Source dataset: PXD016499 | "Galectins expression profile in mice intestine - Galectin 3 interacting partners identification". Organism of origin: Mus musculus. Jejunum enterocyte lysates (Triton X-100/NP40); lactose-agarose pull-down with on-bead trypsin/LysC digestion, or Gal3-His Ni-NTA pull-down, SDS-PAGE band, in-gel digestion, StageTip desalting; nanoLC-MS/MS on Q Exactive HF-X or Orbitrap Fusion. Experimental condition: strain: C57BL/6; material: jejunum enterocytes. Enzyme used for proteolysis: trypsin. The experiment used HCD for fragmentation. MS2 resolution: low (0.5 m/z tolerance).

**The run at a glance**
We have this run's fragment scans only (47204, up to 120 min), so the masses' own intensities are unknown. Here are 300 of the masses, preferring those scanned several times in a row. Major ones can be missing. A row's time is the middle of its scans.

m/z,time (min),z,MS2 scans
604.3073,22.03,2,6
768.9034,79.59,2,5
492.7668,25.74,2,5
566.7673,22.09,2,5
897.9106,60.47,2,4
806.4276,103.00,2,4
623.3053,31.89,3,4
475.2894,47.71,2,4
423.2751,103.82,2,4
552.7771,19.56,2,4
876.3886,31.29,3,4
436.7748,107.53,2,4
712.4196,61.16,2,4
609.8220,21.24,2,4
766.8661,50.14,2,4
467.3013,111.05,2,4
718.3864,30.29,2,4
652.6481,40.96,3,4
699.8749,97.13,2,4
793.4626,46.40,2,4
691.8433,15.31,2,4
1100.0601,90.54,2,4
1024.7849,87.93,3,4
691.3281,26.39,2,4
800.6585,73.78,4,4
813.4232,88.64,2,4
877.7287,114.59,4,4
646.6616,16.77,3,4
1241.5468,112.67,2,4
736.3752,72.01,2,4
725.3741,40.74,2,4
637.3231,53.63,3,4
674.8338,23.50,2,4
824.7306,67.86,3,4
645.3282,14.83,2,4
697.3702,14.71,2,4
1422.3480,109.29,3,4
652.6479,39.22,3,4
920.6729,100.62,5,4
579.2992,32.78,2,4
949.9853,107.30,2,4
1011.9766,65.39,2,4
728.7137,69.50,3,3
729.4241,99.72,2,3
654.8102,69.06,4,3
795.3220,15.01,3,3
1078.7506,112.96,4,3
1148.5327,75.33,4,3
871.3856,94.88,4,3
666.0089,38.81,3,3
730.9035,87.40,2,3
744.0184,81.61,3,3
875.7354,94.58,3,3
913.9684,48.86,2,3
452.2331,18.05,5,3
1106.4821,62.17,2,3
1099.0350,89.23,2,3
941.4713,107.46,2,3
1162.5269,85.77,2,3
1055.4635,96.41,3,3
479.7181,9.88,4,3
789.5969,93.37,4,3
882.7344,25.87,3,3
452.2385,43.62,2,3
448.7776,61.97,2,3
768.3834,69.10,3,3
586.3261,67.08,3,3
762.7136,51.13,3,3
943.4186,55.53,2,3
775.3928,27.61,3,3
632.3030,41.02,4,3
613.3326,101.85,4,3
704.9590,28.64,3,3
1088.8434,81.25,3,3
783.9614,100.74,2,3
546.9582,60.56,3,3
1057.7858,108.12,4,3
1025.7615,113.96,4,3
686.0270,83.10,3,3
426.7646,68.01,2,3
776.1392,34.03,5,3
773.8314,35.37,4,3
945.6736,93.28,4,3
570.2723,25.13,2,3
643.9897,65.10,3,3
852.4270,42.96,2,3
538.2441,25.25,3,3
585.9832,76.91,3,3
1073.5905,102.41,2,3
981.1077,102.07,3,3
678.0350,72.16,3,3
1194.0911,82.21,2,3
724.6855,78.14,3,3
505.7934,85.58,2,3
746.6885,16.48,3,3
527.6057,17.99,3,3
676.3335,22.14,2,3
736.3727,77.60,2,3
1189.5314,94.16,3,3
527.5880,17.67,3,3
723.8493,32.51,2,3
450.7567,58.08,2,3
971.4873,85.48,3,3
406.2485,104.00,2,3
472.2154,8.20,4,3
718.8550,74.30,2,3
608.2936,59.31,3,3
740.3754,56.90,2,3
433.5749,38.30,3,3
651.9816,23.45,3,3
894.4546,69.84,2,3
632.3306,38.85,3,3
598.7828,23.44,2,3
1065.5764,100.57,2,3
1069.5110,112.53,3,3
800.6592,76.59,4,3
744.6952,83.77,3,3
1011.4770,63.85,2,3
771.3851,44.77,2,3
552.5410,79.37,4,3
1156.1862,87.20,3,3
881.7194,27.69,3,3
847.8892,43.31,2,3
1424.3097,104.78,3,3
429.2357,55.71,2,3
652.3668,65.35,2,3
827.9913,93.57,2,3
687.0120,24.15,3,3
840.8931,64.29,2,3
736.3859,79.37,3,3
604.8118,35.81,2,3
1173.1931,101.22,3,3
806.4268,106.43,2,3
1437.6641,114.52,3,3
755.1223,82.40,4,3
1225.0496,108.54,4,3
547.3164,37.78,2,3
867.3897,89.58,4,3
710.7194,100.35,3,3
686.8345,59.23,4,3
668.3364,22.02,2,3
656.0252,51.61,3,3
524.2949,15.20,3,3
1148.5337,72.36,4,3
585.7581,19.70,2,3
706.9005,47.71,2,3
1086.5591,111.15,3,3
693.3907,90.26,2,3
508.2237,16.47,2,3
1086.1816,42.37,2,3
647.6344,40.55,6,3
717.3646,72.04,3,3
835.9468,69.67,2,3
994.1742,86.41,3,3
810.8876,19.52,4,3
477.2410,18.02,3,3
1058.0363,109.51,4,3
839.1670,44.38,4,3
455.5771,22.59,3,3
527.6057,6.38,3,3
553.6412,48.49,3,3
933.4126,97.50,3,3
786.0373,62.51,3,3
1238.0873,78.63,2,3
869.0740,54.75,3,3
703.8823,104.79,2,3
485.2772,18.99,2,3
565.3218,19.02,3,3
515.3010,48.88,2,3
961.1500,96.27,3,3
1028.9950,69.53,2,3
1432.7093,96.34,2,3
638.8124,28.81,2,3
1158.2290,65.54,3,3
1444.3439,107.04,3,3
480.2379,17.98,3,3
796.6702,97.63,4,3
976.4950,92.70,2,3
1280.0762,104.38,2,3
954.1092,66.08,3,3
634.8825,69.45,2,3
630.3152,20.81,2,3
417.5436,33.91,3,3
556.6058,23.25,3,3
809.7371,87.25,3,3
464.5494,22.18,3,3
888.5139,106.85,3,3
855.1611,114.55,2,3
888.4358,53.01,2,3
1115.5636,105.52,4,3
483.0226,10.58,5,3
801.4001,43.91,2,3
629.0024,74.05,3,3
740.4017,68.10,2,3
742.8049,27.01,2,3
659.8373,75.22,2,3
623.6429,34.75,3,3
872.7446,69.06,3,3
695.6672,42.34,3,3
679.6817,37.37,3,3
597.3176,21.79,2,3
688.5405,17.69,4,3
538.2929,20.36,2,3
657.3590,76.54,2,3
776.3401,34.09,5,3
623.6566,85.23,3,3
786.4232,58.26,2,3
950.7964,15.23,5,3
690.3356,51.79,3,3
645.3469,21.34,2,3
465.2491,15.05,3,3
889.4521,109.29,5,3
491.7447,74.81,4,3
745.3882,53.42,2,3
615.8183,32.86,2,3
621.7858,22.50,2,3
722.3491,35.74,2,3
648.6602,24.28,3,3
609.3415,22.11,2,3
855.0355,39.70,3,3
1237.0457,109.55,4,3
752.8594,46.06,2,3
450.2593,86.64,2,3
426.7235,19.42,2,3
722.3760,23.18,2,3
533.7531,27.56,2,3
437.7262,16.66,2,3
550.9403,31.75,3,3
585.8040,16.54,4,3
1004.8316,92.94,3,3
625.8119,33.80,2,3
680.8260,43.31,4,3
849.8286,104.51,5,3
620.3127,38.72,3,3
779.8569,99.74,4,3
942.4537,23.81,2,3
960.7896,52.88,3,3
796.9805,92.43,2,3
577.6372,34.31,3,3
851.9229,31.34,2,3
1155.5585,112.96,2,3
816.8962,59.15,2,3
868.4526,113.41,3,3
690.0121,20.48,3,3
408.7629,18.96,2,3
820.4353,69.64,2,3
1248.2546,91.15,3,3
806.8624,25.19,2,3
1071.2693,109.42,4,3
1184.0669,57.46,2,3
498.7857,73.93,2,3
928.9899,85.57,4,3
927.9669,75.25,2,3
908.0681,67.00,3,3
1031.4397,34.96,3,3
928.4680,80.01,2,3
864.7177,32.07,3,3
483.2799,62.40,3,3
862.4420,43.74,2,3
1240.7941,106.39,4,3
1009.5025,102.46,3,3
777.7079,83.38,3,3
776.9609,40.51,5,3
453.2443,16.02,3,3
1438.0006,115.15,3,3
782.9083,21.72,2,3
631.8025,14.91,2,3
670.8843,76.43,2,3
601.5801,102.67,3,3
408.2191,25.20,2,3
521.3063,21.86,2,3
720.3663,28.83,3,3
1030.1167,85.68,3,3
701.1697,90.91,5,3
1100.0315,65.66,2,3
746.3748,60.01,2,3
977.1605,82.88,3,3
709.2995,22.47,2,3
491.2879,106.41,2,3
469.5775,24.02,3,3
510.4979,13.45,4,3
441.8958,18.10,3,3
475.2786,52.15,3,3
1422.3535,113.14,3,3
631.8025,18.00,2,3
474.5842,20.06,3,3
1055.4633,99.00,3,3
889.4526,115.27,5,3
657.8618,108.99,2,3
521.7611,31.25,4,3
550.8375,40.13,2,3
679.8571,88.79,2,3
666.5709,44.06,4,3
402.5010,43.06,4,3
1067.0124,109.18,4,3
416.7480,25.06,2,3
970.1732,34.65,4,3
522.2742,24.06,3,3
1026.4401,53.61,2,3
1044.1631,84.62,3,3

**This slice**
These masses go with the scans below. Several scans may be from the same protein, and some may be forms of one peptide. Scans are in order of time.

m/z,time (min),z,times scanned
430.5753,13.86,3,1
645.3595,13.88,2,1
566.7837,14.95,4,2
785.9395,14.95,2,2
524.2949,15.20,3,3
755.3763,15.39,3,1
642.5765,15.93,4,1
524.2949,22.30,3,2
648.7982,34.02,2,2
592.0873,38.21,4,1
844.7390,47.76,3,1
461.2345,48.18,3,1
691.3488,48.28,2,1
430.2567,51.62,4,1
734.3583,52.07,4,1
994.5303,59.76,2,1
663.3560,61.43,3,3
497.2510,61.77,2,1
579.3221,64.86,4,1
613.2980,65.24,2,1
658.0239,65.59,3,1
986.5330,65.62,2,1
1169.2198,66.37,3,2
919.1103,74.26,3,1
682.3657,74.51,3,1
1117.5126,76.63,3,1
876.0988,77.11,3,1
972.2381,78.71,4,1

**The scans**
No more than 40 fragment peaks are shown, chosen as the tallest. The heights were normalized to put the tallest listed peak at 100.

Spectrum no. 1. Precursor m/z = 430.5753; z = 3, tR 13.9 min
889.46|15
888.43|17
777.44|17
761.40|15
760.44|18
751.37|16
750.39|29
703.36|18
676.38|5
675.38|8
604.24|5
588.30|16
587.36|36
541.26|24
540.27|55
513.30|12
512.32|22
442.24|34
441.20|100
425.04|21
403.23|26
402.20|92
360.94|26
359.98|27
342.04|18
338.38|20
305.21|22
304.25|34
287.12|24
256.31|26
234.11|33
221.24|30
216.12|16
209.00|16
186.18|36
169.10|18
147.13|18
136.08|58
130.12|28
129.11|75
Sequence: FRHVYGKPASK
Certainty: confident
Source protein: Coronin-2A (Coro2a, Q8C0P5)
Assignments:
147.13	y1 +K
234.11	y2 +S
305.21	y3 +A
402.20	y4 +P
587.36	y6 +GK
750.39	y7 +Y
304.25	b2 +FR
441.20	b3 +H
221.24	b3^2
540.27	b4 +V
703.36	b5 +Y
760.44	b6 +G
888.43	b7 +K
129.11	y1-18
216.12	y2-18
675.38	a5
287.12	b2-17 or y3-18
512.32	a4 or y5-18
136.08	immonium Y
403.23	y4+i
442.24	b3+i
541.26	b4+i
588.30	y6+i
751.37	y7+i

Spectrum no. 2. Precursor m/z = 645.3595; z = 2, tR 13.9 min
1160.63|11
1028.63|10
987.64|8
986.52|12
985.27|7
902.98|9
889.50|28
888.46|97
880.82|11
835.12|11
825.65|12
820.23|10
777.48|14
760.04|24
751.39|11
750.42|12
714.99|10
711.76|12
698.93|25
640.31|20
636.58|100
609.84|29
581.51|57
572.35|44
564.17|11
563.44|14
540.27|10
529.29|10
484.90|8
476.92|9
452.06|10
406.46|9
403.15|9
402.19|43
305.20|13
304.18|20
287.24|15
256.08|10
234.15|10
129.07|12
The same neutral mass as scan 1, at another charge and at about the same time. Shared peaks include scan 1's b2, b4, b7, y2, y3, y4 and y7.
Sequence: FRHVYGKPASK
Certainty: confident
Source protein: Coronin-2A (Coro2a, Q8C0P5)
Assignments:
234.15	y2 +SK
305.20	y3 +A
402.19	y4 +P
750.42	y7 +YGK
986.52	y9 +HV
304.18	b2 +FR
540.27	b4 +HV
888.46	b7 +YGK
129.07	y1-18
287.24	y3-18 or b2-17
636.58	prec-18^2
403.15	y4+i
889.50	b7+i
987.64	y9+i

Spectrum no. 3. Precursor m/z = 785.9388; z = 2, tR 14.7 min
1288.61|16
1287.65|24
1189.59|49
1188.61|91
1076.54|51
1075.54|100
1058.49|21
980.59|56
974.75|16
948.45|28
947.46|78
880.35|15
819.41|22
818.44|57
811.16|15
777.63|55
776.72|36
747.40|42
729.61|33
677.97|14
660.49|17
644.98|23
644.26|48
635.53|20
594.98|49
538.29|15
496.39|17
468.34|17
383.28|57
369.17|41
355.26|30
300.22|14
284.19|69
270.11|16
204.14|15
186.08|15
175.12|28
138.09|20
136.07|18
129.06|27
Sequence: LGIVLQEASYKGHR
Certainty: confident
Source protein: Coronin-2A (Coro2a, Q8C0P5)
Assignments:
175.12	y1 +R
369.17	y3 +GH
660.49	y5 +YK
747.40	y6 +S
818.44	y7 +A
947.46	y8 +E
1075.54	y9 +Q
538.29	y9^2
1188.61	y10 +L
594.98	y10^2
1287.65	y11 +V
644.26	y11^2
729.61	y13^2 +GI
284.19	b3 +LGI
383.28	b4 +V
496.39	b5 +L
1058.49	y9-17
635.53	y11-18^2
355.26	a4
468.34	a5
776.72	prec-18^2
136.07	immonium Y
819.41	y7+i
948.45	y8+i
1076.54	y9+i
1189.59	y10+i
1288.61	y11+i

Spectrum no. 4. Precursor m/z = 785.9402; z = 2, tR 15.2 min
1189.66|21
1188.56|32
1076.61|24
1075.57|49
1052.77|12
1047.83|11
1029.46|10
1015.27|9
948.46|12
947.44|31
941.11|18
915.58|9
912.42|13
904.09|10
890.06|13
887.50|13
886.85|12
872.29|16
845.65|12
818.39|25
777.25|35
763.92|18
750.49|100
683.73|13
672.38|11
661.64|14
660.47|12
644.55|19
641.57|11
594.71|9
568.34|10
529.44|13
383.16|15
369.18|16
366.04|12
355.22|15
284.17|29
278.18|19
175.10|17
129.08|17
The same precursor as scan 3. Shared peaks include scan 3's y3, y5, y7, y8, y9, y10, y10^2 and y11^2.
Sequence: LGIVLQEASYKGHR
Certainty: confident
Source protein: Coronin-2A (Coro2a, Q8C0P5)
Assignments:
175.10	y1 +R
369.18	y3 +GH
660.47	y5 +YK
818.39	y7 +AS
947.44	y8 +E
1075.57	y9 +Q
1188.56	y10 +L
594.71	y10^2
644.55	y11^2 +V
284.17	b3 +LGI
383.16	b4 +V
355.22	a4
777.25	prec-18^2
948.46	y8+i
1076.61	y9+i
1189.66	y10+i

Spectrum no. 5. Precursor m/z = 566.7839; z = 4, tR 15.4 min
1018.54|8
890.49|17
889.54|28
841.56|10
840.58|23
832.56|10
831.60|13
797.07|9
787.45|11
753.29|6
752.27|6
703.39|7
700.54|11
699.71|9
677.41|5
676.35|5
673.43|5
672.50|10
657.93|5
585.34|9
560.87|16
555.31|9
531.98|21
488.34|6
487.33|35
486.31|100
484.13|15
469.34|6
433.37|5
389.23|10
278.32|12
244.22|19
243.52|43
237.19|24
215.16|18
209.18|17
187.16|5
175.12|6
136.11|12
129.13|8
Sequence: HVYGKPASKENCYDSVPITR
Certainty: probable
Source protein: Coronin-2A (Coro2a, Q8C0P5)
Assignments:
175.12	y1 +R
389.23	y3 +IT
486.31	y4 +P
243.52	y4^2
672.50	y6 +SV
787.45	y7 +D
237.19	b2 +HV
657.93	b12^2
797.07	b14^2 +YD
531.98	b14^3
469.34	y4-17
209.18	a2
560.87	y15^3 or b15^3
585.34	b5 or y5
831.60	b15-18^2 or y15-18^2
840.58	y15^2 or b15^2
136.11	immonium Y
487.33	y4+i
673.43	y6+i

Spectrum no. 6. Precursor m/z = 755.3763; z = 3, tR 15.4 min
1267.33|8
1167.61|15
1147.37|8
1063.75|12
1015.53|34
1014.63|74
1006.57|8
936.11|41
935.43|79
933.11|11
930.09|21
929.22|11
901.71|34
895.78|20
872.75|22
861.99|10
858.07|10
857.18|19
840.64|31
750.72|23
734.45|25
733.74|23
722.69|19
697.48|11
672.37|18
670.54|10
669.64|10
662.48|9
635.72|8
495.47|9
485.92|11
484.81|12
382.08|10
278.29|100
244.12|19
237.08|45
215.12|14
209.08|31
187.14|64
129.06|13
Sequence: HVYGKPASKENCYDSVPITR
Certainty: probable
Source protein: Coronin-2A (Coro2a, Q8C0P5)
Assignments:
672.37	y6
1167.61	y10
933.11	y17^2
1014.63	y18^2 +Y
237.08	b2 +HV
484.81	b9^2
697.48	b19^3
382.08	b3-18
209.08	a2
840.64	y15^2 or b15^2

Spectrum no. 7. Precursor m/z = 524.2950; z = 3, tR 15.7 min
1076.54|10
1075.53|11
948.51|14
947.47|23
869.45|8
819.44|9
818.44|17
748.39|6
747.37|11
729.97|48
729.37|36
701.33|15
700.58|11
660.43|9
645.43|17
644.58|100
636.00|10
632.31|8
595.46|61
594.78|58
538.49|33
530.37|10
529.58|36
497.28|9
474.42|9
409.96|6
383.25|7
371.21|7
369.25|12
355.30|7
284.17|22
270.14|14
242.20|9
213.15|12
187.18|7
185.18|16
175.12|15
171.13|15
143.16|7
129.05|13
Same neutral mass as scan 3, at another charge. Recurring here: scan 3's y6, y7, y8, y9, y9^2, y10^2, y11^2 and y13^2.
Sequence: LGIVLQEASYKGHR
Certainty: confident
Source protein: Coronin-2A (Coro2a, Q8C0P5)
Assignments:
175.12	y1 +R
369.25	y3 +GH
185.18	y3^2
497.28	y4 +K
660.43	y5 +Y
747.37	y6 +S
818.44	y7 +A
409.96	y7^2
947.47	y8 +E
474.42	y8^2
1075.53	y9 +Q
538.49	y9^2
594.78	y10^2 +L
644.58	y11^2 +V
701.33	y12^2 +I
729.37	y13^2 +G
171.13	b2 +LG
284.17	b3 +I
383.25	b4 +V
143.16	a2
355.30	a4
748.39	y6+i
819.44	y7+i
948.51	y8+i

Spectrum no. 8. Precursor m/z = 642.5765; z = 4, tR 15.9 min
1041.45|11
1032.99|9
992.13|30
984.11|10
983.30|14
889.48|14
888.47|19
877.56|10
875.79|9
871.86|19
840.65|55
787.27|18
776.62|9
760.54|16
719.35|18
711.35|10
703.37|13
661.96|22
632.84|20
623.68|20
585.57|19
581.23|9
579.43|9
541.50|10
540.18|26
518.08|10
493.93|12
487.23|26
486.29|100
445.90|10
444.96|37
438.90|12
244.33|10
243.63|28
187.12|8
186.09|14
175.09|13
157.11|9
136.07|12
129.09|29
Relative to scan 5, this peptide measures about 303.17 Da heavier. Recurring here: scan 5's y1, y4, y4^2 and y7. Moved by the same mass, divided by the ion's charge: scan 5's b14^3 to 632.84 (b16^3 here).
Sequence: FRHVYGKPASKENCYDSVPITR
Certainty: probable
Source protein: Coronin-2A (Coro2a, Q8C0P5)
Assignments:
175.09	y1 +R
486.29	y4 +PIT
243.63	y4^2
585.57	y5 +V
787.27	y7 +DS
840.65	y15^2
703.37	b5
760.54	b6 +G
888.47	b7 +K
444.96	b7^2
632.84	b16^3
992.13	b17^2 +S
661.96	b17^3
1041.45	b18^2 +V
157.11	y1-18
540.18	b4 or b14^3
136.07	immonium Y
487.23	y4+i
889.48	b7+i

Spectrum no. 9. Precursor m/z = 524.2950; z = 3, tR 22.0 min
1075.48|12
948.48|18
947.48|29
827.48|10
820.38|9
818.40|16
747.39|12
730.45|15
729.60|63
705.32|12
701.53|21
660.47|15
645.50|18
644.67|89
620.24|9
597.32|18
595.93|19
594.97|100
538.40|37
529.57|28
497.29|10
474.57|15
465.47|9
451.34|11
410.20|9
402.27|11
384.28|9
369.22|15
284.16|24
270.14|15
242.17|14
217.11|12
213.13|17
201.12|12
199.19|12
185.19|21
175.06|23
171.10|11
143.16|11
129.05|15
Same precursor as scan 7, but 6 min later. The peaks in common include that scan's y7^2, y8, y8^2, y9, y9^2, y10^2, y11^2 and y13^2.
Sequence: LGIVLQEASYKGHR
Certainty: confident
Source protein: Coronin-2A (Coro2a, Q8C0P5)
Assignments:
175.06	y1 +R
369.22	y3 +GH
185.19	y3^2
497.29	y4 +K
660.47	y5 +Y
747.39	y6 +S
818.40	y7 +A
410.20	y7^2
947.48	y8 +E
474.57	y8^2
1075.48	y9 +Q
538.40	y9^2
594.97	y10^2 +L
644.67	y11^2 +V
729.60	y13^2 +GI
171.10	b2 +LG
284.16	b3 +I
143.16	a2
948.48	y8+i

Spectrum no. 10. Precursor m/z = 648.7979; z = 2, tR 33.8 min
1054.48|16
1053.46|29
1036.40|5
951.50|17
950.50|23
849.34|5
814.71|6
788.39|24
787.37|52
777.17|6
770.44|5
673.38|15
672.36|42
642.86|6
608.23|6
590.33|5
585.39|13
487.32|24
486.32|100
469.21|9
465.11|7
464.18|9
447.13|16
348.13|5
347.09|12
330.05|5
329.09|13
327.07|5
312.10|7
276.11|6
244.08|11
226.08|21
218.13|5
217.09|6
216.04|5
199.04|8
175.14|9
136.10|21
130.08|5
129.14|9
Relative to scan 5, the neutral mass is about 967.53 Da lighter. Recurring here: scan 5's y1, y4, y6 and y7.
Sequence: ENCYDSVPITR
Certainty: probable
Source protein: Coronin-2A (Coro2a, Q8C0P5)
Assignments:
175.14	y1 +R
276.11	y2 +T
486.32	y4 +PI
585.39	y5 +V
672.36	y6 +S
787.37	y7 +D
950.50	y8 +Y
1053.46	y9 +C
244.08	b2 +EN
347.09	b3 +C
469.21	y4-17
770.44	y7-17
1036.40	y9-17
226.08	b2-18
329.09	b3-18
608.23	b5-17
216.04	a2
136.10	immonium Y
487.32	y4+i
673.38	y6+i
788.39	y7+i
951.50	y8+i
1054.48	y9+i

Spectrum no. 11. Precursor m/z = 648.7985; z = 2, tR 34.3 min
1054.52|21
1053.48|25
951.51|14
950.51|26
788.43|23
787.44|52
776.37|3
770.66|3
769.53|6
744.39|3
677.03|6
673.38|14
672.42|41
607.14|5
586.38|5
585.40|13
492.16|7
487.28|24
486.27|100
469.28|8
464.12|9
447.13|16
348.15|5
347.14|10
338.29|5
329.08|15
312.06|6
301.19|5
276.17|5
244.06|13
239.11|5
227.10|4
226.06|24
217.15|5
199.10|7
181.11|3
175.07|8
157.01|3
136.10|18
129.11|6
Same precursor as scan 10. Shared peaks include that scan's y1, y2, y4, y5, y6, y7, y8 and y9.
Sequence: ENCYDSVPITR
Certainty: probable
Source protein: Coronin-2A (Coro2a, Q8C0P5)
Assignments:
175.07	y1 +R
276.17	y2 +T
486.27	y4 +PI
585.40	y5 +V
672.42	y6 +S
787.44	y7 +D
950.51	y8 +Y
1053.48	y9 +C
244.06	b2 +EN
347.14	b3 +C
469.28	y4-17
769.53	y7-18
226.06	b2-18
329.08	b3-18
492.16	b4-18
607.14	b5-18
136.10	immonium Y
487.28	y4+i
586.38	y5+i
673.38	y6+i
770.66	y7-18+i
788.43	y7+i
951.51	y8+i
1054.52	y9+i

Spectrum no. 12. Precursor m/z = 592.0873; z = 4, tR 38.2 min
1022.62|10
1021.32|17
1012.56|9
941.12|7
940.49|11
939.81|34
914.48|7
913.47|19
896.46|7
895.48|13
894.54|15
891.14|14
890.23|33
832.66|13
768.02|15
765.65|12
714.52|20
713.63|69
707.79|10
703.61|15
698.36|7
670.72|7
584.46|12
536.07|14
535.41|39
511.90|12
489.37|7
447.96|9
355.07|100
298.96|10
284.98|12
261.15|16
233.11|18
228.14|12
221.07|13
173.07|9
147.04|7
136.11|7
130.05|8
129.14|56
Sequence: KVPYVDEEGNLVKPLRPNGIK
Certainty: confident
Source protein: UDP-N-acetylhexosamine pyrophosphorylase-like protein 1 (Uap1l1, Q3TW96)
Assignments:
147.04	y1 +K
894.54	y8
447.96	y8^2
1022.62	y9 +K
511.90	y9^2
703.61	y13^2
768.02	y14^2 +E
890.23	y16^2 +DE
939.81	y17^2 +V
1021.32	y18^2 +Y
713.63	y19^3 +P
228.14	b2 +KV
129.14	y1-18
832.66	y15^2 or b15-18^2
136.11	immonium Y

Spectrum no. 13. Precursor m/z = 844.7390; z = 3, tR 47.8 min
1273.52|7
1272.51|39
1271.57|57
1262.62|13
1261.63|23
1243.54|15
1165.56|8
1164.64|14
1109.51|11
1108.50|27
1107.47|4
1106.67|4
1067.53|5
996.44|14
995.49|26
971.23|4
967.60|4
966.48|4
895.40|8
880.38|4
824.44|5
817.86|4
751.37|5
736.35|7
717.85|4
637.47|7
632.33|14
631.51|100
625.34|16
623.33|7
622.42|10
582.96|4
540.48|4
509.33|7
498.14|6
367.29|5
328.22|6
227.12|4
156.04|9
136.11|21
Sequence: RSESYQEDIYPPTAAAQPSLTAH
Certainty: confident
Source protein: Coronin-2A (Coro2a, Q8C0P5)
Assignments:
156.04	y1 +H
328.22	y3 +TA
625.34	y6 +PSL
824.44	y8 +AQ
895.40	y9 +A
966.48	y10 +A
1067.53	y11 +T
1164.64	y12 +P
582.96	y12^2
1261.63	y13 +P
631.51	y13^2
751.37	b6
880.38	b7 +E
995.49	b8 +D
498.14	b8^2
1108.50	b9 +I
1271.57	b10 +Y
736.35	y7-17
622.42	y13-18^2
817.86	y16-18^2
1243.54	a10
136.11	immonium Y
996.44	b8+i
1109.51	b9+i
1165.56	y12+i
1262.62	y13+i
1272.51	b10+i

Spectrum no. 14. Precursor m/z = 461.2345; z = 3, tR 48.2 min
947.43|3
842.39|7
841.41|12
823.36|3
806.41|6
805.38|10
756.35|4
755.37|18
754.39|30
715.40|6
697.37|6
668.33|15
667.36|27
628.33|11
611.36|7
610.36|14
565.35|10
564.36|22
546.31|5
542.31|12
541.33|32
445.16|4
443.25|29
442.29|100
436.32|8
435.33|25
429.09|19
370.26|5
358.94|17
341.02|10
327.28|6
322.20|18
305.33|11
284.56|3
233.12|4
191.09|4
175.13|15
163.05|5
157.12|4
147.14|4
Sequence: RGLDVSSCEIFR
Certainty: probable
Source protein: Coronin-2A (Coro2a, Q8C0P5)
Assignments:
175.13	y1 +R
322.20	y2 +F
435.33	y3 +I
564.36	y4 +E
667.36	y5 +C
754.39	y6 +S
841.41	y7 +S
327.28	b3 +RGL
442.29	b4 +D
541.33	b5 +V
628.33	b6 +S
715.40	b7 +S
947.43	b9 +CE
157.12	y1-18
546.31	y4-18
823.36	y7-18
610.36	b6-18
697.37	b7-18
436.32	y3+i
443.25	b4+i
542.31	b5+i
565.35	y4+i
668.33	y5+i
755.37	y6+i
842.39	y7+i

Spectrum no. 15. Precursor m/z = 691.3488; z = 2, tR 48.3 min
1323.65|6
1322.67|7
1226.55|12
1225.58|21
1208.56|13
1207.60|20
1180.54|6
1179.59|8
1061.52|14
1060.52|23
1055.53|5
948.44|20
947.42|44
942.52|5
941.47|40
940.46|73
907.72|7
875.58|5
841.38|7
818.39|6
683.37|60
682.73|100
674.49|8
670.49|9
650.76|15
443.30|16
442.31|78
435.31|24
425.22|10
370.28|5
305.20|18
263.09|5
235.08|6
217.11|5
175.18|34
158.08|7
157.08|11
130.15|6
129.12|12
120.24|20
The same neutral mass as scan 14, at another charge and at about the same time. Recurring here: that scan's b4, b9, y1, y3 and y7.
Sequence: RGLDVSSCEIFR
Certainty: probable
Source protein: Coronin-2A (Coro2a, Q8C0P5)
Assignments:
175.18	y1 +R
435.31	y3 +IF
841.38	y7
940.46	y8 +V
1055.53	y9 +D
1225.58	y11 +GL
442.31	b4
818.39	b8
947.42	b9 +E
1060.52	b10 +I
1207.60	b11 +F
157.08	y1-18
305.20	y2-17
425.22	b4-17
129.12	a1
1179.59	a11
682.73	prec-18^2
120.24	immonium F
443.30	b4+i
941.47	y8+i
948.44	b9+i
1061.52	b10+i
1226.55	y11+i

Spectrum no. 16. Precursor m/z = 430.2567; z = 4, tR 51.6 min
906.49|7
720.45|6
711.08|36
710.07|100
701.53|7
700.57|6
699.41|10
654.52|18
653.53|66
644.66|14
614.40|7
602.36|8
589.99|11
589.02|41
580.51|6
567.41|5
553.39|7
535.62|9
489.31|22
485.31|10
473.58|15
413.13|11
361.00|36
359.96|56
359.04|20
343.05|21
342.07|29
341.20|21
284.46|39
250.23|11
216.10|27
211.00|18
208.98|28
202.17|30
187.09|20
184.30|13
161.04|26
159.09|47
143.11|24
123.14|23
Sequence: ISVLEALRHPIQVSR
Certainty: probable
Source protein: ATPase family AAA domain-containing protein 3A (Atad3a, Q925I1)
Assignments:
489.31	y4
602.36	y5 +I
699.41	y6 +P
553.39	y9^2 +LRH
589.02	y10^2 +A
653.53	y11^2 +E
710.07	y12^2 +L
413.13	b4
700.57	y6+i

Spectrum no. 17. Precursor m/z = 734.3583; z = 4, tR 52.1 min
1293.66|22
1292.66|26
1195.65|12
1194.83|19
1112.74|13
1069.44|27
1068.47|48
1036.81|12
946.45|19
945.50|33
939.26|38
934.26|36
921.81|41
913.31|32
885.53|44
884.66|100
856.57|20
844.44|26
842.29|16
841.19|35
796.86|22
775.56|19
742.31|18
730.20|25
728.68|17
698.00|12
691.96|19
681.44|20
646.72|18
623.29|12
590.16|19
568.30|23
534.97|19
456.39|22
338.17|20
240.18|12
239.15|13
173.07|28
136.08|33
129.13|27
Sequence: GDGNIRYYEVSMEKPHLTYLTEYR
Certainty: confident
Source protein: Coronin-2A (Coro2a, Q8C0P5)
Assignments:
338.17	y2 +YR
568.30	y4 +TE
681.44	y5 +L
844.44	y6 +Y
945.50	y7 +T
1195.65	y9 +HL
1292.66	y10 +P
775.56	y12^2 +EK
841.19	y13^2 +M
884.66	y14^2 +S
590.16	y14^3
934.26	y15^2 +V
623.29	y15^3
921.81	y22^3
173.07	b2 +GD
1068.47	b9
534.97	b9^2
939.26	b16^2
698.00	b18^3 +LT
730.20	prec-18^4
136.08	immonium Y
946.45	y7+i
1069.44	b9+i
1293.66	y10+i

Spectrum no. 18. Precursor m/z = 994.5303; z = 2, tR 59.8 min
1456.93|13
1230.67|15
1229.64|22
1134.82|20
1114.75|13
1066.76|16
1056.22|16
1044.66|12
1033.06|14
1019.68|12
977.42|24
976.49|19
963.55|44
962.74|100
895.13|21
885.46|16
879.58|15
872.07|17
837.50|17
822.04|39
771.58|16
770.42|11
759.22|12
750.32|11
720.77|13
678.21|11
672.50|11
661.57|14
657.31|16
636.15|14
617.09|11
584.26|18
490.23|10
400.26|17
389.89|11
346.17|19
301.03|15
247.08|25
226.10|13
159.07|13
Sequence: VM[Oxidation]VWNLDTKDSVIAGPVK
Certainty: confident
Source protein: Coronin-2A (Coro2a, Q8C0P5)
Assignments:
400.26	y4
584.26	y6 +IA
770.42	y8 +SV
885.46	y9 +D
1114.75	y11 +TK
1229.64	y12 +D
1456.93	y14 +NL
822.04	y15^2 +W
247.08	b2 +VM[Oxidation]
346.17	b3 +V
759.22	b6 +WNL
159.07	immonium W
1230.67	y12+i

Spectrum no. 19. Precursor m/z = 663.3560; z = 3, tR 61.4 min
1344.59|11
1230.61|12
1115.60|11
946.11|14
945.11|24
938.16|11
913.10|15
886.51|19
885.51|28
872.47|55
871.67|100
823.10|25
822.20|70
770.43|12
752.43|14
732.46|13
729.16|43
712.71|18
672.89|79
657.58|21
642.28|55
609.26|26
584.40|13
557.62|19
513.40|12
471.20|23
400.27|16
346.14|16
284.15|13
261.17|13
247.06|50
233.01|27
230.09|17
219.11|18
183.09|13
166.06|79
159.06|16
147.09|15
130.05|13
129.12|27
Same neutral mass as scan 18, at another charge, but 2 min later. Shared peaks include scan 18's b2, b3, y4, y6, y8, y9 and y15^2.
Sequence: VM[Oxidation]VWNLDTKDSVIAGPVK
Certainty: confident
Source protein: Coronin-2A (Coro2a, Q8C0P5)
Assignments:
147.09	y1 +K
400.27	y4 +GPV
471.20	y5 +A
584.40	y6 +I
770.43	y8 +SV
885.51	y9 +D
557.62	y11^2 +TK
729.16	y14^2 +NLD
822.20	y15^2 +W
871.67	y16^2 +V
945.11	y17^2 +M[Oxidation]
247.06	b2 +VM[Oxidation]
346.14	b3 +V
129.12	y1-18
752.43	y8-18
230.09	b2-17
219.11	a2
657.58	prec-18^3
159.06	immonium W
886.51	y9+i

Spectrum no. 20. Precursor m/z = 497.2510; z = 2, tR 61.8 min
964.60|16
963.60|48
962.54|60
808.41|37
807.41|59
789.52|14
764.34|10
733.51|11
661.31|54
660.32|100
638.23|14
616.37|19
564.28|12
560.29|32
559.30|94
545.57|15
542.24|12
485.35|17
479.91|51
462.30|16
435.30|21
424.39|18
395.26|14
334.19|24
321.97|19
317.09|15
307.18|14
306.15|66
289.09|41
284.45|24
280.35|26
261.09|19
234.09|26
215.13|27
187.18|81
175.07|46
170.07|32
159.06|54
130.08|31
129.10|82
Sequence: WFTPWTR
Certainty: confident
Source protein: Glutamine-dependent NAD(+) synthetase (Nadsyn1, Q711T7)
Assignments:
175.07	y1 +R
462.30	y3 +WT
559.30	y4 +P
280.35	y4^2
660.32	y5 +T
807.41	y6 +F
334.19	b2 +WF
435.30	b3 +T
542.24	y4-17
395.26	y6-18^2
317.09	b2-17
306.15	a2
560.29	y4+i
661.31	y5+i
808.41	y6+i

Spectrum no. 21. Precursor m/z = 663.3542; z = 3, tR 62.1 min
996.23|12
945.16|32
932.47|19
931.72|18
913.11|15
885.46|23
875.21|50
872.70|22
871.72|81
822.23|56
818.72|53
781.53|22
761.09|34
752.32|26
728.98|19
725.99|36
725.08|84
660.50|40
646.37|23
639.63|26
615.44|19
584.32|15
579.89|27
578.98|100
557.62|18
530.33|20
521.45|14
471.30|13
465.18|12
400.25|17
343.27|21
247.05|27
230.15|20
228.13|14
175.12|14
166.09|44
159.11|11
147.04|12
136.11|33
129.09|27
Same neutral mass as scan 18, in a different charge state, but 2 min later. The peaks in common include scan 18's b2, y4, y6, y9 and y15^2.
Sequence: VM[Oxidation]VWNLDTKDSVIAGPVK
Certainty: confident
Source protein: Coronin-2A (Coro2a, Q8C0P5)
Assignments:
147.04	y1 +K
343.27	y3 +PV
400.25	y4 +G
471.30	y5 +A
584.32	y6 +I
885.46	y9 +DSV
615.44	y12^2 +DTK
728.98	y14^2 +NL
822.23	y15^2 +W
871.72	y16^2 +V
945.16	y17^2 +M[Oxidation]
247.05	b2 +VM[Oxidation]
646.37	b5 +VWN
129.09	y1-18
228.13	y2-18
159.11	immonium W

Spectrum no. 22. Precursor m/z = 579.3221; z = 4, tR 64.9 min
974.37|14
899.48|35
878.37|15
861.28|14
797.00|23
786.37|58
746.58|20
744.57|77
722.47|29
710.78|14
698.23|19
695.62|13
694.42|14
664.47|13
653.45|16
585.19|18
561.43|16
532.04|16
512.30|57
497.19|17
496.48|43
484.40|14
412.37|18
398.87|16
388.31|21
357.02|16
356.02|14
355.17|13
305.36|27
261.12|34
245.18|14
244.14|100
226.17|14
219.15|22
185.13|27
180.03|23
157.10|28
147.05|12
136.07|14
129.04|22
Sequence: LRELPLTADALTFAEVSKDPK
Certainty: confident
Source protein: Plakophilin-3 (Pkp3, Q9QY23)
Assignments:
147.05	y1 +K
244.14	y2 +P
561.43	y10^2
653.45	y12^2 +AL
710.78	y13^2 +D
746.58	y14^2 +A
797.00	y15^2 +T
512.30	b4
305.36	b5^2 +P
722.47	b6 +L
129.04	y1-18
226.17	y2-18
694.42	a6
412.37	b7^2 or y11^3
532.04	b10-18^2 or y15^3

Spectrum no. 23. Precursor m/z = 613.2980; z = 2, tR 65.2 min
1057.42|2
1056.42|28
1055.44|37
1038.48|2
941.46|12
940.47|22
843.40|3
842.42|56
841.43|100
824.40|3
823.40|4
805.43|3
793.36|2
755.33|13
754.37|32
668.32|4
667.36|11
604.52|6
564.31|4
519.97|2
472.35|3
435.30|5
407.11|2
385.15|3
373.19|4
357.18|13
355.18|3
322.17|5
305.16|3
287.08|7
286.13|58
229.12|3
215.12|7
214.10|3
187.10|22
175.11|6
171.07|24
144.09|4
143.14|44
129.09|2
Against scan 14, the neutral mass is about 156.10 Da lighter. Recurring here: scan 14's y1, y2, y3, y4, y5, y6 and y7. Shifted by that mass: that scan's b3 to 171.07 (b2 here), b4 to 286.13 (b3 here), b5 to 385.15 (b4 here), b6 to 472.35 (b5 here).
Sequence: GLDVSSCEIFR
Certainty: probable
Source protein: Coronin-2A (Coro2a, Q8C0P5)
Assignments:
175.11	y1 +R
322.17	y2 +F
435.30	y3 +I
564.31	y4 +E
667.36	y5 +C
754.37	y6 +S
841.43	y7 +S
940.47	y8 +V
1055.44	y9 +D
171.07	b2 +GL
286.13	b3 +D
385.15	b4 +V
472.35	b5 +S
305.16	y2-17
823.40	y7-18
1038.48	y9-17
143.14	a2
357.18	a4
604.52	prec-18^2
668.32	y5+i
755.33	y6+i
842.42	y7+i
941.46	y8+i
1056.42	y9+i

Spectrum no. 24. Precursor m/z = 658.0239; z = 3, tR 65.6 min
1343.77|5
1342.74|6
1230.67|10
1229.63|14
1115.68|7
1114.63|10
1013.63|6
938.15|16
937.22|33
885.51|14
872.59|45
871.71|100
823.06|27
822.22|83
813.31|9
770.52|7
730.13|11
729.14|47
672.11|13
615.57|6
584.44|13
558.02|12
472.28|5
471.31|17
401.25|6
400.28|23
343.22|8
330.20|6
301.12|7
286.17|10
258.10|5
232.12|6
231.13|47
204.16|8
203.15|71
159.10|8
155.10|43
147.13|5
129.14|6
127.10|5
Against scan 21, the neutral mass is about 15.99 Da lighter. The peaks in common include scan 21's y4, y5, y6, y9, y12^2, y14^2, y15^2 and y16^2. Shifted by that mass, divided by the ion's charge: scan 21's b2 to 231.13, y17^2 to 937.22.
Sequence: VMVWNLDTKDSVIAGPVK
Certainty: confident
Source protein: Coronin-2A (Coro2a, Q8C0P5)
Assignments:
147.13	y1 +K
343.22	y3 +PV
400.28	y4 +G
471.31	y5 +A
584.44	y6 +I
770.52	y8 +SV
885.51	y9 +D
1013.63	y10 +K
1114.63	y11 +T
558.02	y11^2
1229.63	y12 +D
615.57	y12^2
1342.74	y13 +L
672.11	y13^2
729.14	y14^2 +N
822.22	y15^2 +W
871.71	y16^2 +V
937.22	y17^2 +M
231.13	b2 +VM
330.20	b3 +V
129.14	y1-18
203.15	a2
159.10	immonium W
401.25	y4+i
472.28	y5+i
1115.68	y11+i
1230.67	y12+i
1343.77	y13+i

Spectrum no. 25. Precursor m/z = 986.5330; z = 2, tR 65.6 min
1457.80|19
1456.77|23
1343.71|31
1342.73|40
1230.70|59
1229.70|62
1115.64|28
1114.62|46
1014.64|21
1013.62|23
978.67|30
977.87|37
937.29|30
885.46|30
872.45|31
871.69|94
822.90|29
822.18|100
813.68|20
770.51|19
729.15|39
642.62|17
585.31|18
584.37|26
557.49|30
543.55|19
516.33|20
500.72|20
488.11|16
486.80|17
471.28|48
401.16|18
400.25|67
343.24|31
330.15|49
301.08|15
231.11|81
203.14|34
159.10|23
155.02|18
The same neutral mass as scan 24, in a different charge state and at about the same time. The peaks in common include scan 24's y10, y11, y12, y13, y14^2, y15^2, y16^2 and y17^2.
Sequence: VMVWNLDTKDSVIAGPVK
Certainty: confident
Source protein: Coronin-2A (Coro2a, Q8C0P5)
Assignments:
343.24	y3 +PVK
400.25	y4 +G
471.28	y5 +A
584.37	y6 +I
770.51	y8 +SV
885.46	y9 +D
1013.62	y10 +K
1114.62	y11 +T
1229.70	y12 +D
1342.73	y13 +L
1456.77	y14 +N
729.15	y14^2
822.18	y15^2 +W
871.69	y16^2 +V
937.29	y17^2 +M
231.11	b2 +VM
330.15	b3 +V
516.33	b4 +W
203.14	a2
977.87	prec-18^2
159.10	immonium W
401.16	y4+i
1115.64	y11+i
1230.70	y12+i
1343.71	y13+i
1457.80	y14+i

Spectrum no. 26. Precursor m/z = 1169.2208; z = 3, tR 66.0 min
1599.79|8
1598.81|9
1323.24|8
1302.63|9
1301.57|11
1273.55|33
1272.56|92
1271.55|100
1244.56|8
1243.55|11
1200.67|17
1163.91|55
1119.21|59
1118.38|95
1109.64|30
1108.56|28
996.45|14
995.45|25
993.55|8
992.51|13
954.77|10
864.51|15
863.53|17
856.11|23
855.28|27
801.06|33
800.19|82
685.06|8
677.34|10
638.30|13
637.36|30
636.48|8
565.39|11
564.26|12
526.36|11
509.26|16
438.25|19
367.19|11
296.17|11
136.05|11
Relative to scan 13, this peptide measures about 973.45 Da heavier. Recurring here: scan 13's b8, b9 and b10. Moved by the same mass, divided by the ion's charge: that scan's y3 to 1301.57 (y11 here), y6 to 1598.81 (y14 here), y13^2 to 1118.38 (y21^2 here).
Sequence: RSESYQEDIYPPTAAAQPSLTAHEWLSGMNR
Certainty: probable
Source protein: Coronin-2A (Coro2a, Q8C0P5)
Assignments:
564.26	y5
677.34	y6 +L
863.53	y7 +W
992.51	y8 +E
1200.67	y10 +AH
1301.57	y11 +T
1598.81	y14 +PSL
1118.38	y21^2
995.45	b8
1108.56	b9 +I
1271.55	b10 +Y
636.48	b10^2
685.06	b11^2 +P
954.77	b17^2
367.19	b6-18^2
1243.55	a10
800.19	y22^3 or y14^2
855.28	b15^2 or y15-18^2
136.05	immonium Y
993.55	y8+i
996.45	b8+i
1272.56	b10+i
1302.63	y11+i
1599.79	y14+i

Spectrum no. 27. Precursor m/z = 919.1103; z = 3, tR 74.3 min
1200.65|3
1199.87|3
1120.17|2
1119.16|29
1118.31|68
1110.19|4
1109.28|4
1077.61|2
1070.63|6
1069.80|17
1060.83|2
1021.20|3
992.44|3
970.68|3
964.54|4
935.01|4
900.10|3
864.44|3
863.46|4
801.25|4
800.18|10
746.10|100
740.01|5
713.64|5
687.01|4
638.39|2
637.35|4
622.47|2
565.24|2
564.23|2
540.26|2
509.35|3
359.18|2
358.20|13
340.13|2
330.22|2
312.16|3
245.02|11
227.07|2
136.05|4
Compared with scan 26, this peptide measures about 750.33 Da lighter. Shared peaks include scan 26's y5, y7, y8 and y21^2. Moved by the same mass: scan 26's b8 to 245.02 (b2 here), b9 to 358.20 (b3 here).
Sequence: EDIYPPTAAAQPSLTAHEWLSGMNR
Certainty: confident
Source protein: Coronin-2A (Coro2a, Q8C0P5)
Assignments:
564.23	y5
863.46	y7 +WL
992.44	y8 +E
565.24	y9^2 +H
935.01	y17^2
970.68	y18^2 +A
1021.20	y19^2 +T
1069.80	y20^2 +P
713.64	y20^3
1118.31	y21^2 +P
746.10	y21^3
1199.87	y22^2 +Y
245.02	b2 +ED
358.20	b3 +I
1109.28	y21-18^2
340.13	b3-18
330.22	a3
800.18	y14^2 or y22^3
136.05	immonium Y
359.18	b3+i

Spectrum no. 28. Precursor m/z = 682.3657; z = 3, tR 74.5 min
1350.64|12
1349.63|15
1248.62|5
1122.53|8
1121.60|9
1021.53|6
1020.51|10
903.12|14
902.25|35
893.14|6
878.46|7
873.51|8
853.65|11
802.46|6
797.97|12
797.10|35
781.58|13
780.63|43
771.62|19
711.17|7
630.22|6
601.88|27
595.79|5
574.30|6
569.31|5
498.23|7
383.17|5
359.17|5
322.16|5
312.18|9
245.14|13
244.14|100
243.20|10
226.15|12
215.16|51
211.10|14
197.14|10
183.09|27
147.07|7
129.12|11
Against scan 22, this peptide measures about 269.18 Da lighter. Recurring here: scan 22's y1, y2, y13^2 and y15^2. Shifted by that mass: that scan's b4 to 243.20 (b2 here).
Sequence: ELPLTADALTFAEVSKDPK
Certainty: confident
Source protein: Plakophilin-3 (Pkp3, Q9QY23)
Assignments:
147.07	y1 +K
244.14	y2 +P
359.17	y3 +D
574.30	y5 +SK
802.46	y7 +EV
873.51	y8 +A
1020.51	y9 +F
1121.60	y10 +T
711.17	y13^2 +DAL
498.23	y14^3 +A
797.10	y15^2 +T
853.65	y16^2 +L
569.31	y16^3
902.25	y17^2 +P
601.88	y17^3
243.20	b2 +EL
129.12	y1-18
226.15	y2-18
322.16	b3-18
215.16	a2
312.18	a3
1021.53	y9+i
1122.53	y10+i

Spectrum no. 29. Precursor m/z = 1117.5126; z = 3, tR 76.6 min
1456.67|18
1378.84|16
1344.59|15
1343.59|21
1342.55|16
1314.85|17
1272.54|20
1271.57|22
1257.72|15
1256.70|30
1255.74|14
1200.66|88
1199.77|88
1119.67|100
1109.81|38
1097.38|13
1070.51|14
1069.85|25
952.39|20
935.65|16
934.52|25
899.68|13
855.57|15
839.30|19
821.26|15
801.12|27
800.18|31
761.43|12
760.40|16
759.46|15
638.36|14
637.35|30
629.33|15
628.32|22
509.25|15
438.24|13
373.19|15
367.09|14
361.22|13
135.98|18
Sequence: SESYQEDIYPPTAAAQPSLTAHEWLSGMN[Deamidated]R
Certainty: unlikely
Competing matches: SESYQEDIYPPTAAAQ[Deamidated]PSLTAHEWLSGMNR (unlikely)
Source protein: Coronin-2A (Coro2a, Q8C0P5), if the peptide is right
Assignments for the first candidate:
1069.85	y20^2
1199.77	y22^2 +YP
1256.70	y23^2 +I
1378.84	y25^2 +ED
839.30	b7
952.39	b8 +I
855.57	y15-18^2
1109.81	y21-18^2
821.26	b7-18
934.52	b8-18
1097.38	b9-18
1456.67	b27-18^2
800.18	y14^2 or y22^3
135.98	immonium Y

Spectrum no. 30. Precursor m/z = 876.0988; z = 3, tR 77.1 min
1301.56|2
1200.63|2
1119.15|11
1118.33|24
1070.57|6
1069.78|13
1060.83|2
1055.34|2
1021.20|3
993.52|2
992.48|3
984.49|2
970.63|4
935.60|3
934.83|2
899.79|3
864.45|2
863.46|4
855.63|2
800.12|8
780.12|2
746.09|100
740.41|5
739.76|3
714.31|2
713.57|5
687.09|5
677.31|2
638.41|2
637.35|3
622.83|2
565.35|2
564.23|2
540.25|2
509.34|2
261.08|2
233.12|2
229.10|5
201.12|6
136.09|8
Against scan 27, this peptide measures about 129.03 Da lighter. Shared peaks include scan 27's y5, y7, y8, y18^2, y19^2, y20^2, y21^2 and y21^3. Shifted by that mass: scan 27's b3 to 229.10 (b2 here).
Sequence: DIYPPTAAAQPSLTAHEWLSGMNR
Certainty: confident
Source protein: Coronin-2A (Coro2a, Q8C0P5)
Assignments:
564.23	y5
677.31	y6 +L
863.46	y7 +W
992.48	y8 +E
1301.56	y11 +TAH
970.63	y18^2
1021.20	y19^2 +T
1069.78	y20^2 +P
1118.33	y21^2 +P
746.09	y21^3
229.10	b2 +DI
201.12	a2
800.12	y14^2 or y22^3
136.09	immonium Y
864.45	y7+i
993.52	y8+i

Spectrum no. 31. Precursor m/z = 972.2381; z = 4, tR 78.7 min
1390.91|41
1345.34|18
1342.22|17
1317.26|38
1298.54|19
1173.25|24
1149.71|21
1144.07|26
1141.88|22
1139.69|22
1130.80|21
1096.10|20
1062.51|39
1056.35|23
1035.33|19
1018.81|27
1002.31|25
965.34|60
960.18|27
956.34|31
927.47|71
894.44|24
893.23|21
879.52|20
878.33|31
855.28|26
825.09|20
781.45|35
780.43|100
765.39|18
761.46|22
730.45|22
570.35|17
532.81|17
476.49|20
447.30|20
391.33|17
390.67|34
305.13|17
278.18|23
Sequence: SVHDNHFCAVNPHFIAVVTECAGGGAFLVIPLHQTGK
Certainty: probable
Source protein: Coronin-2A (Coro2a, Q8C0P5)
Assignments:
305.13	y3 +TGK
570.35	y5 +HQ
780.43	y7 +PL
390.67	y7^2
447.30	y8^2 +I
761.46	y23^3
855.28	b25^3
1317.26	b26^2 +A
1390.91	b27^2 +F
781.45	y7+i

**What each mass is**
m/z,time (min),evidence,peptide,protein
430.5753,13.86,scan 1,FRHVYGKPASK,Coro2a
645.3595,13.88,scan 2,FRHVYGKPASK,Coro2a
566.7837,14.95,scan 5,HVYGKPASKENCYDSVPITR,Coro2a
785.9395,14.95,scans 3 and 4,LGIVLQEASYKGHR,Coro2a
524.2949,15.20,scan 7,LGIVLQEASYKGHR,Coro2a
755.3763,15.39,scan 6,HVYGKPASKENCYDSVPITR,Coro2a
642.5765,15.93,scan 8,FRHVYGKPASKENCYDSVPITR,Coro2a
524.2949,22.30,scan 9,LGIVLQEASYKGHR,Coro2a
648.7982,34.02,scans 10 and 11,ENCYDSVPITR,Coro2a
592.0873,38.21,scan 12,KVPYVDEEGNLVKPLRPNGIK,Uap1l1
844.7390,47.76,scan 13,RSESYQEDIYPPTAAAQPSLTAH,Coro2a
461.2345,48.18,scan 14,RGLDVSSCEIFR,Coro2a
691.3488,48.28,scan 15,RGLDVSSCEIFR,Coro2a
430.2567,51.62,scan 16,ISVLEALRHPIQVSR,Atad3a
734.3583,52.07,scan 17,GDGNIRYYEVSMEKPHLTYLTEYR,Coro2a
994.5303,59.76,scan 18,VM[Oxidation]VWNLDTKDSVIAGPVK,Coro2a
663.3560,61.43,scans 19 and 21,VM[Oxidation]VWNLDTKDSVIAGPVK,Coro2a
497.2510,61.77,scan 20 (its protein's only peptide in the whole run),WFTPWTR,Nadsyn1 (rests on one peptide)
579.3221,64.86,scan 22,LRELPLTADALTFAEVSKDPK,Pkp3
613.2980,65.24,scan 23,GLDVSSCEIFR,Coro2a
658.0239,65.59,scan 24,VMVWNLDTKDSVIAGPVK,Coro2a
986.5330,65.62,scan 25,VMVWNLDTKDSVIAGPVK,Coro2a
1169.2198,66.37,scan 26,RSESYQEDIYPPTAAAQPSLTAHEWLSGMNR,Coro2a
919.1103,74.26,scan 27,EDIYPPTAAAQPSLTAHEWLSGMNR,Coro2a
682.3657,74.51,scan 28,ELPLTADALTFAEVSKDPK,Pkp3
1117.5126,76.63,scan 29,SESYQEDIYPPTAAAQPSLTAHEWLSGMN[Deamidated]R (only a guess),"Coro2a, if the peptide is right"
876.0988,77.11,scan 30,DIYPPTAAAQPSLTAHEWLSGMNR,Coro2a
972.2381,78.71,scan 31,SVHDNHFCAVNPHFIAVVTECAGGGAFLVIPLHQTGK,Coro2a

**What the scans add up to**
- Scans 1, 2, 3, 4, 5, 6, 7, 8, 9, 10, 11, 13, 14, 15, 17, 18, 19, 21, 23, 24, 25, 26, 27, 30 and 31: 14 peptides of Coronin-2A (Coro2a, Q8C0P5). These scans cover residues 12-70, 157-174, 211-224, 291-314, 328-339 and 360-390 of its 524 residues. Scan 29 may belong here too.
- Scans 22 and 28: 2 peptides of Plakophilin-3 (Pkp3, Q9QY23). These scans cover residues 577-597 of its 797 residues.